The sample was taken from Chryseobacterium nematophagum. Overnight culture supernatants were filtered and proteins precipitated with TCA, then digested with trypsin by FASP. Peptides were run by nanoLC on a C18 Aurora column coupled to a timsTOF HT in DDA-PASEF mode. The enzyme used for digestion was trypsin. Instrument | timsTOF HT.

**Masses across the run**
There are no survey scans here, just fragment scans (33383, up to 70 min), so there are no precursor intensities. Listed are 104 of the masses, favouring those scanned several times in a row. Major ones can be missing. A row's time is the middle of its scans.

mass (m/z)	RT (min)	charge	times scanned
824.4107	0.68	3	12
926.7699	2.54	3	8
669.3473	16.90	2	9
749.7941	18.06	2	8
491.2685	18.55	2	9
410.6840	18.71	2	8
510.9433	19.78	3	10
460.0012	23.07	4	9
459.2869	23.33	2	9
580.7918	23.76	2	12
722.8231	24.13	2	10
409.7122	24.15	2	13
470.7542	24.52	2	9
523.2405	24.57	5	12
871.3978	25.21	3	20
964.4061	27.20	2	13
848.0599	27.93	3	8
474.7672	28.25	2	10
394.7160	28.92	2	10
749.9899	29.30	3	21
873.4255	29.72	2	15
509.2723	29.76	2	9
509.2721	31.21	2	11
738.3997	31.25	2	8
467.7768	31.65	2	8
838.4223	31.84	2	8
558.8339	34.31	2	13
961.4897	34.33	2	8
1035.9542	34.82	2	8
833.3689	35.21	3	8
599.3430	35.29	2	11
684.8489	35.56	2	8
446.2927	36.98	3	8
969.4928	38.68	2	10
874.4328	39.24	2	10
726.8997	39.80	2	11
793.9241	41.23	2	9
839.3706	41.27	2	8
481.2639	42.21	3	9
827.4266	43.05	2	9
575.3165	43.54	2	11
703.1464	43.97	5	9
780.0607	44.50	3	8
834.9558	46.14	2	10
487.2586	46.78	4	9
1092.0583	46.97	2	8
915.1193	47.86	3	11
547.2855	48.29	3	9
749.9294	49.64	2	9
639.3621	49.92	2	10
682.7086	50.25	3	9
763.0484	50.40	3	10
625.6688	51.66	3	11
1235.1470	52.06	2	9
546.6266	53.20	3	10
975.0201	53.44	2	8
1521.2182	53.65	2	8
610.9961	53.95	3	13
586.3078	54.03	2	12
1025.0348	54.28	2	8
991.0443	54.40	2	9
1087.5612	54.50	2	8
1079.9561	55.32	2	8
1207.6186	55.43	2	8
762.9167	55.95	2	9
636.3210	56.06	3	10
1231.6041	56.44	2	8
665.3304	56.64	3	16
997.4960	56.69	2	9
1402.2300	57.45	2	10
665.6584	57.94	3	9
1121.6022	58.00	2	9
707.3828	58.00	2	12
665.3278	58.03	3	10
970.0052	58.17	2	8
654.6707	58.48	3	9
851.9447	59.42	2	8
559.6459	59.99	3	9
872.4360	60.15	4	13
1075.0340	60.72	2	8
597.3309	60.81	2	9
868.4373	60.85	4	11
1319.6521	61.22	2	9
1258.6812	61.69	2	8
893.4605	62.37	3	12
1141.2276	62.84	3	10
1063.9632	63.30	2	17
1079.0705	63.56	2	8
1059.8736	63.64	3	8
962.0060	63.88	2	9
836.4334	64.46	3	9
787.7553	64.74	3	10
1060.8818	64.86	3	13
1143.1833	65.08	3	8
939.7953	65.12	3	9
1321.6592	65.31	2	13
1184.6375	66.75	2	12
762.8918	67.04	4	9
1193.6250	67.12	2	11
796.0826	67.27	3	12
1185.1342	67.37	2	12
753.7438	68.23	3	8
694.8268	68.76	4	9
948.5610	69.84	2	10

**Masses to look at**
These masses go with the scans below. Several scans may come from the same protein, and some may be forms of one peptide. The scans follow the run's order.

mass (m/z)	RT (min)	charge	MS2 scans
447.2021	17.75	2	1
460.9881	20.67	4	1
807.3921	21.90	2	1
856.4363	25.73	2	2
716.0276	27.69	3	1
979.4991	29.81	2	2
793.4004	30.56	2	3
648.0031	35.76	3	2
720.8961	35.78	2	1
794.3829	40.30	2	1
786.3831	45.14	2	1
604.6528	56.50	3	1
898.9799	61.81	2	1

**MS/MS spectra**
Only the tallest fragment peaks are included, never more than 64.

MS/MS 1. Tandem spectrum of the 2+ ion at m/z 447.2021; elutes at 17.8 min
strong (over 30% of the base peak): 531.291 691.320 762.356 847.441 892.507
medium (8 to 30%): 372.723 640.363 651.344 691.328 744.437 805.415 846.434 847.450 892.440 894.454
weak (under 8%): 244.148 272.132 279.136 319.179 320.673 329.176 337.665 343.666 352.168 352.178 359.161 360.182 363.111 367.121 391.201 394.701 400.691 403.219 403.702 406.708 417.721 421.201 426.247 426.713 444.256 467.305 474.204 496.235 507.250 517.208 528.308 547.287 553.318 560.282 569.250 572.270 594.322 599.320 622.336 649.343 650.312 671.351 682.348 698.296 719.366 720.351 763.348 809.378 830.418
Proposed peptide: MAC(cam)VQER
Conf.: 80%
Assignments: [(363.111, "b3"), (517.208, "int. C(cam)VQE"), (531.291, "y4"), (691.320, "y5"), (762.356, "y6")]

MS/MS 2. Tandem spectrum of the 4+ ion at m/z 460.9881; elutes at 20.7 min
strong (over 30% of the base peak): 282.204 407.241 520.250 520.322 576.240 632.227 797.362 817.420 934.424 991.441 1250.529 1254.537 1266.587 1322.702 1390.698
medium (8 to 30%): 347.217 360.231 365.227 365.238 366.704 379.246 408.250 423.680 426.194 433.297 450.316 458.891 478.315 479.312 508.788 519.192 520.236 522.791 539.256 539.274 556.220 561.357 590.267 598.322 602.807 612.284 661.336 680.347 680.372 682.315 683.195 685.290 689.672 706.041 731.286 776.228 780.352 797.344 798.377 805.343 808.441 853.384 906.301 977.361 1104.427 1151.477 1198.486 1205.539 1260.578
Proposed peptide: VKHIIVC(cam)GHYNC(cam)GGVK
Conf.: 99%
Assignments: [(347.217, "b3-H2O"), (360.231, "y4"), (365.227, "b3"), (379.246, "int. KHI"), (450.316, "a4"), (478.315, "b4"), (520.250, "y5"), (522.791, "b9^2"), (576.240, "y10^2"), (661.336, "b11^2"), (682.315, "y12^2"), (797.362, "y7"), (798.377, "b14^2"), (934.424, "y8"), (991.441, "y9"), (1151.477, "y10"), (1250.529, "y11")]

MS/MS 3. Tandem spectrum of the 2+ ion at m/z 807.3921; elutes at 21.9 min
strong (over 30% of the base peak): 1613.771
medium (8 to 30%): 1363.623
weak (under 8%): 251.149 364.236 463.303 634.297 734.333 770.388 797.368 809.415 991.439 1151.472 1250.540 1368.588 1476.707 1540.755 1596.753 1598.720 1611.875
Compared with scan 2, this peptide measures about 227.15 Da lighter. The peaks in common include scan 2's y7, y9, y10 and y11.
Proposed peptide: HIIVC(cam)GHYNC(cam)GGVK
Conf.: 99%
Assignments: [(251.149, "b2"), (364.236, "b3"), (463.303, "b4"), (634.297, "y6"), (734.333, "b13^2"), (797.368, "y7"), (991.439, "y9"), (1151.472, "y10"), (1250.540, "y11"), (1363.623, "y12"), (1368.588, "b12"), (1476.707, "y13"), (1613.771, "parent")]

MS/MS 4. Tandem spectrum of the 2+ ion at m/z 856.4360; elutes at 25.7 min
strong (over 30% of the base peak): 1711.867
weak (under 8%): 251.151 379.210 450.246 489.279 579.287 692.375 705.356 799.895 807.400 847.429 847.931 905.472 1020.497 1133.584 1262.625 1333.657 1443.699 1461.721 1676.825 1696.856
Proposed peptide: LHQAELDSITDEGKR
Conf.: 99%
Assignments: [(251.151, "b2"), (379.210, "b3"), (450.246, "b4"), (489.279, "y4"), (579.287, "b5"), (692.375, "b6"), (705.356, "y6"), (799.895, "y14^2"), (807.400, "b7"), (847.429, "parent-H2O^2"), (847.931, "parent-NH3^2"), (905.472, "y8"), (1020.497, "y9"), (1133.584, "y10"), (1262.625, "y11"), (1333.657, "y12"), (1443.699, "y13-H2O"), (1461.721, "y13"), (1711.867, "parent")]

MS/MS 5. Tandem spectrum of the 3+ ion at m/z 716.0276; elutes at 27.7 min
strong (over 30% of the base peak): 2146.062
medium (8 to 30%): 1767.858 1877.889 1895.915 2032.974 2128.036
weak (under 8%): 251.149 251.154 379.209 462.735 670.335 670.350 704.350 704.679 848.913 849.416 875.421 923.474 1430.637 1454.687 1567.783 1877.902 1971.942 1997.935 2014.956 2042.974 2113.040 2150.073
Compared with scan 4, the neutral mass is about 434.20 Da heavier. Recurring here: scan 4's b2 and b3. Moved by the same mass: scan 4's y4 to 923.474 (y7 here), y9 to 1454.687 (y12 here), y10 to 1567.783 (y13 here), y12 to 1767.858 (y15 here), y13 to 1895.915 (y16 here).
Proposed peptide: LHQAELDSITDEGKRYDR
Conf.: 99%
Assignments: [(251.149, "b2"), (379.209, "b3"), (670.335, "y11^2"), (848.913, "y14^2"), (875.421, "y15-H2O^2"), (923.474, "y7"), (1454.687, "y12"), (1567.783, "y13"), (1767.858, "y15"), (1877.902, "y16-H2O"), (1895.915, "y16"), (1971.942, "b17"), (2014.956, "y17-H2O"), (2032.974, "y17"), (2146.062, "parent")]

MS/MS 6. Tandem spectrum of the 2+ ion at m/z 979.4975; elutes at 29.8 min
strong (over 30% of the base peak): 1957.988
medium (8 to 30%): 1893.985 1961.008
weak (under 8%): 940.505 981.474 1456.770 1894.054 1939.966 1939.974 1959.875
Proposed peptide: ATAEELM(ox)GAKPGEVFVHR
Conf.: 60%
Assignments: [(940.505, "y8"), (1456.770, "y13"), (1957.988, "parent")]

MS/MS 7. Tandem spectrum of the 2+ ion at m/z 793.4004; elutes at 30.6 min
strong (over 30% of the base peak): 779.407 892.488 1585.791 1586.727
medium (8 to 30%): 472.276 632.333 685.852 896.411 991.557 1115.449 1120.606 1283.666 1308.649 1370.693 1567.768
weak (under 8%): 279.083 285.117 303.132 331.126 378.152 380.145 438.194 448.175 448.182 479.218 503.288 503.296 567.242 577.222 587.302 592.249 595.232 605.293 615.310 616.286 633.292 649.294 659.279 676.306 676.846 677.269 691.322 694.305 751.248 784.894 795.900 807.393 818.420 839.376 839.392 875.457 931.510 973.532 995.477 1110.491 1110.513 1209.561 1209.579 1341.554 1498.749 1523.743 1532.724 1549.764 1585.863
Proposed peptide: SQSYEVIFENNKK
Conf.: 99%
Assignments: [(285.117, "b3-H2O"), (303.132, "b3"), (380.145, "int. SYE"), (448.182, "b4-H2O"), (503.296, "y4"), (567.242, "a5"), (577.222, "b5-H2O"), (595.232, "b5"), (615.310, "y5-NH3"), (632.333, "y5"), (676.306, "b6-H2O"), (676.846, "y11-H2O^2"), (677.269, "b6-NH3"), (685.852, "y11^2"), (694.305, "b6"), (779.407, "y6"), (784.894, "parent-NH3^2"), (807.393, "b7"), (875.457, "y7-NH3"), (892.488, "y7"), (973.532, "y8-H2O"), (991.557, "y8"), (1120.606, "y9"), (1283.666, "y10"), (1370.693, "y11"), (1498.749, "y12"), (1585.791, "parent")]

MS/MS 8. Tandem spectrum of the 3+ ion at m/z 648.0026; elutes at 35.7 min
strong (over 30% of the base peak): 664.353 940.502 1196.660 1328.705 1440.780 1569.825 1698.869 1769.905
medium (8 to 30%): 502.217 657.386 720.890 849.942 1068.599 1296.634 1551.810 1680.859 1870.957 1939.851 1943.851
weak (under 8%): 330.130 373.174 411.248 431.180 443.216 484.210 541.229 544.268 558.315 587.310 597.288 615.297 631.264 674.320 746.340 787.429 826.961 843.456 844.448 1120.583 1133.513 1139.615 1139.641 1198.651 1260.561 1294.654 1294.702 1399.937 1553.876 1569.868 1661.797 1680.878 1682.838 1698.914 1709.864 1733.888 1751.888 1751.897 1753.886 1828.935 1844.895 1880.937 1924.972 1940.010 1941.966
Proposed peptide: ATAEELMGAKPGEVFVHR
Conf.: 99%
Assignments: [(330.130, "int. AEE"), (373.174, "b4"), (411.248, "y3"), (431.180, "int. TAEE"), (443.216, "int. AEEL"), (484.210, "b5-H2O"), (502.217, "b5"), (558.315, "y4"), (587.310, "a6"), (597.288, "b6-H2O"), (615.297, "b6"), (657.386, "y5"), (664.353, "y12^2"), (720.890, "y13^2"), (746.340, "b7"), (843.456, "y7"), (849.942, "y15^2"), (940.502, "y8"), (1068.599, "y9"), (1139.641, "y10"), (1196.660, "y11"), (1440.780, "y13"), (1551.810, "y14-H2O"), (1569.825, "y14"), (1680.859, "y15-H2O"), (1698.869, "y15"), (1751.888, "y16-H2O"), (1769.905, "y16"), (1870.957, "y17")]

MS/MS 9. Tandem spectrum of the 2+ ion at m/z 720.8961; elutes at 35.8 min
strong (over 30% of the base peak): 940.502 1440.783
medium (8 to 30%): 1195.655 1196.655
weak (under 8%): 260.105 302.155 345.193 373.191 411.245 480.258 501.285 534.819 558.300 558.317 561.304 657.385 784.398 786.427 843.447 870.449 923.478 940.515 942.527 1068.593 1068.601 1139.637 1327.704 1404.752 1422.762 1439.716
Compared with scan 8, the neutral mass is about 501.21 Da lighter. Shared peaks include scan 8's y3, y4, y5, y7, y8, y9, y10 and y11.
Proposed peptide: LMGAKPGEVFVHR
Conf.: 99%
Assignments: [(260.105, "int. MGA"), (302.155, "b3"), (345.193, "a4"), (373.191, "b4"), (411.245, "y3"), (501.285, "b5"), (558.317, "y4"), (657.385, "y5"), (784.398, "b8"), (786.427, "y6"), (843.447, "y7"), (923.478, "y8-NH3"), (940.502, "y8"), (1068.593, "y9"), (1139.637, "y10"), (1196.655, "y11"), (1327.704, "y12"), (1440.783, "parent")]

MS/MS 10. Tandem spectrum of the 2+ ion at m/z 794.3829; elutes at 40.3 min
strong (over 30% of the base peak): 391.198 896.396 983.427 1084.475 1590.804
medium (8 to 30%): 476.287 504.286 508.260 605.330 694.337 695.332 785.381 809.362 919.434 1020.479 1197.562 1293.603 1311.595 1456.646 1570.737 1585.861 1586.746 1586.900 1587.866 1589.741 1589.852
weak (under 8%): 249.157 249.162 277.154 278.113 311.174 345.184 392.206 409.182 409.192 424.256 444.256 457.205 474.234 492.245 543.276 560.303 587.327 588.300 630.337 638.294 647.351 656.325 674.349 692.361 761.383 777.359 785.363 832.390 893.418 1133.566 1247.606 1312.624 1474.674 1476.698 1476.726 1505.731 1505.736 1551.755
Proposed peptide: IYNLTSSDWVM(ox)SR
Conf.: 99%
Assignments: [(249.162, "a2"), (277.154, "b2"), (278.113, "int. YN"), (391.198, "b3"), (409.182, "y3"), (444.256, "y4-CH4SO"), (476.287, "a4"), (492.245, "int. YNLT"), (504.286, "b4"), (508.260, "y4"), (587.327, "b5-H2O"), (588.300, "b5-NH3"), (605.330, "b5"), (630.337, "y5-CH4SO"), (674.349, "b6-H2O"), (692.361, "b6"), (694.337, "y5"), (761.383, "b7-H2O"), (785.363, "parent-H2O^2"), (809.362, "y6"), (896.396, "y7"), (919.434, "y8-CH4SO"), (983.427, "y8"), (1020.479, "y9-CH4SO"), (1084.475, "y9"), (1133.566, "y10-CH4SO"), (1197.562, "y10"), (1247.606, "y11-CH4SO"), (1293.603, "y11-H2O"), (1311.595, "y11"), (1456.646, "y12-H2O"), (1474.674, "y12")]

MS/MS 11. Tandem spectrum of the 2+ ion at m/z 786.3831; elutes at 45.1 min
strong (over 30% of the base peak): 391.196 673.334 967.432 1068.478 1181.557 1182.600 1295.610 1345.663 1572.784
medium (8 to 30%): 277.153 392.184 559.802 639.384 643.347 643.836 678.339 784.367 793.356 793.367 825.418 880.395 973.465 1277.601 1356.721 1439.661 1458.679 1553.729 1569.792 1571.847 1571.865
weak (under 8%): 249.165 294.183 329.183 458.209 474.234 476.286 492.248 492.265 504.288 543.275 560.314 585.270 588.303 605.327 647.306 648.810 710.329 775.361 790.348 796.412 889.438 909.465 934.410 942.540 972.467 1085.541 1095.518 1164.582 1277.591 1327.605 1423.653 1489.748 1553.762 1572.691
Relative to scan 10, this peptide measures about 16.00 Da lighter. Shared peaks include scan 10's b2, b3, b4 and b5. Shifted by that mass: scan 10's y4 to 492.265, y5 to 678.339, y6 to 793.367, y7 to 880.395, y8 to 967.432.
Proposed peptide: IYNLTSSDWVMSR
Conf.: 99%
Assignments: [(277.153, "b2"), (329.183, "int. NLT"), (391.196, "b3"), (476.286, "a4"), (492.248, "int. YNLT"), (492.265, "y4"), (504.288, "b4"), (588.303, "b5-NH3"), (605.327, "b5"), (678.339, "y5"), (775.361, "y6-H2O"), (793.367, "y6"), (880.395, "y7"), (967.432, "y8"), (1068.478, "y9"), (1181.557, "y10"), (1277.591, "y11-H2O"), (1295.610, "y11"), (1458.679, "y12")]

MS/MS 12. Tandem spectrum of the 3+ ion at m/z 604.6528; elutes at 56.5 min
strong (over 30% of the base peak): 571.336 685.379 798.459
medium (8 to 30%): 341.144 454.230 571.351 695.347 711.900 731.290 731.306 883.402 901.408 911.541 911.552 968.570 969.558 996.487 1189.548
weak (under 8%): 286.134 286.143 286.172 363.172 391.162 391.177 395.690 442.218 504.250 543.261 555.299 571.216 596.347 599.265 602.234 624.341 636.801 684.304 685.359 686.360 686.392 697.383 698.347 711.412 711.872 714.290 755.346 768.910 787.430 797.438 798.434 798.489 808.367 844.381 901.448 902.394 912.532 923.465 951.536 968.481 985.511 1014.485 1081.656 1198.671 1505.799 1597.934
Proposed peptide: AAM(ox)TPQDLGLLNPWLR
Conf.: 90%
Assignments: [(286.172, "y4^2"), (341.144, "int. PQD"), (363.172, "a4"), (391.162, "b4"), (454.230, "int. PQDL"), (571.336, "y4"), (624.341, "int. PQDLGL"), (685.379, "y5"), (731.306, "b7"), (798.459, "y6"), (844.381, "b8"), (883.402, "b9-H2O"), (901.408, "b9"), (911.541, "y7"), (951.536, "y8-NH3"), (968.570, "y8"), (996.487, "b10-H2O"), (1014.485, "b10"), (1081.656, "y9"), (1505.799, "y13-NH3")]

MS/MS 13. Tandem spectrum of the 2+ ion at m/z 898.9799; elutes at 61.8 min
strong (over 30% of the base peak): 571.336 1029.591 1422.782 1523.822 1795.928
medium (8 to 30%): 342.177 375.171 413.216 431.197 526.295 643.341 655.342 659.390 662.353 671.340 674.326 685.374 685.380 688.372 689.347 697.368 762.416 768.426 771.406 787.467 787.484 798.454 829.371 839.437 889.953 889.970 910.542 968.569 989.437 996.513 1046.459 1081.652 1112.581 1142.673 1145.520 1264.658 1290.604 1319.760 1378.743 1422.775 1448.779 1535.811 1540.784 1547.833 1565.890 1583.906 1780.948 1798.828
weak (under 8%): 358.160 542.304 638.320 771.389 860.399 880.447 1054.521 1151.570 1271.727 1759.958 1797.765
Compared with scan 12, the neutral mass is about 14.99 Da lighter. The peaks in common include scan 12's y4, y5, y8 and y9. Shifted by that mass: that scan's b8 to 829.371.
Proposed peptide: AAMTPQ(deam)DLGLLNPWLR
Conf.: 85%
Assignments: [(358.160, "int. Q(deam)DL"), (375.171, "b4"), (571.336, "y4"), (685.380, "y5"), (762.416, "y13^2"), (829.371, "b8"), (889.970, "parent-H2O^2"), (968.569, "y8"), (1081.652, "y9"), (1422.775, "y12"), (1523.822, "y13")]

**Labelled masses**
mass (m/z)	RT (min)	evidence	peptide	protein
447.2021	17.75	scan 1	MAC(cam)VQER (uncertain)	Carbonic anhydrase (A0A3M7LFR2), if the peptide is right
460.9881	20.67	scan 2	VKHIIVC(cam)GHYNC(cam)GGVK	Carbonic anhydrase (A0A3M7LFR2)
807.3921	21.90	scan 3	HIIVC(cam)GHYNC(cam)GGVK	Carbonic anhydrase (A0A3M7LFR2)
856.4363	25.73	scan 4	LHQAELDSITDEGKR	Carbonic anhydrase (A0A3M7LFR2)
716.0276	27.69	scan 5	LHQAELDSITDEGKRYDR	Carbonic anhydrase (A0A3M7LFR2)
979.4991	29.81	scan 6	ATAEELM(ox)GAKPGEVFVHR (uncertain)	Carbonic anhydrase (A0A3M7LFR2), if the peptide is right
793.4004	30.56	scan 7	SQSYEVIFENNKK	Carbonic anhydrase (A0A3M7LFR2)
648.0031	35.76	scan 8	ATAEELMGAKPGEVFVHR	Carbonic anhydrase (A0A3M7LFR2)
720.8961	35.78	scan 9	LMGAKPGEVFVHR	Carbonic anhydrase (A0A3M7LFR2)
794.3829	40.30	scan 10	IYNLTSSDWVM(ox)SR	Carbonic anhydrase (A0A3M7LFR2)
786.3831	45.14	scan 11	IYNLTSSDWVMSR	Carbonic anhydrase (A0A3M7LFR2)
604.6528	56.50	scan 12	AAM(ox)TPQDLGLLNPWLR	Carbonic anhydrase (A0A3M7LFR2)
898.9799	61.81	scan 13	AAMTPQ(deam)DLGLLNPWLR	Carbonic anhydrase (A0A3M7LFR2)

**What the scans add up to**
- Scans 2, 3, 4, 5, 7, 8, 9, 10, 11, 12 and 13: 9 peptides of Carbonic anhydrase (D1631_01990, A0A3M7LFR2). These scans cover residues 2-14, 48-65, 91-122, 130-147 and 207-219 of its 222 residues. Scans 1 and 6 may belong here too.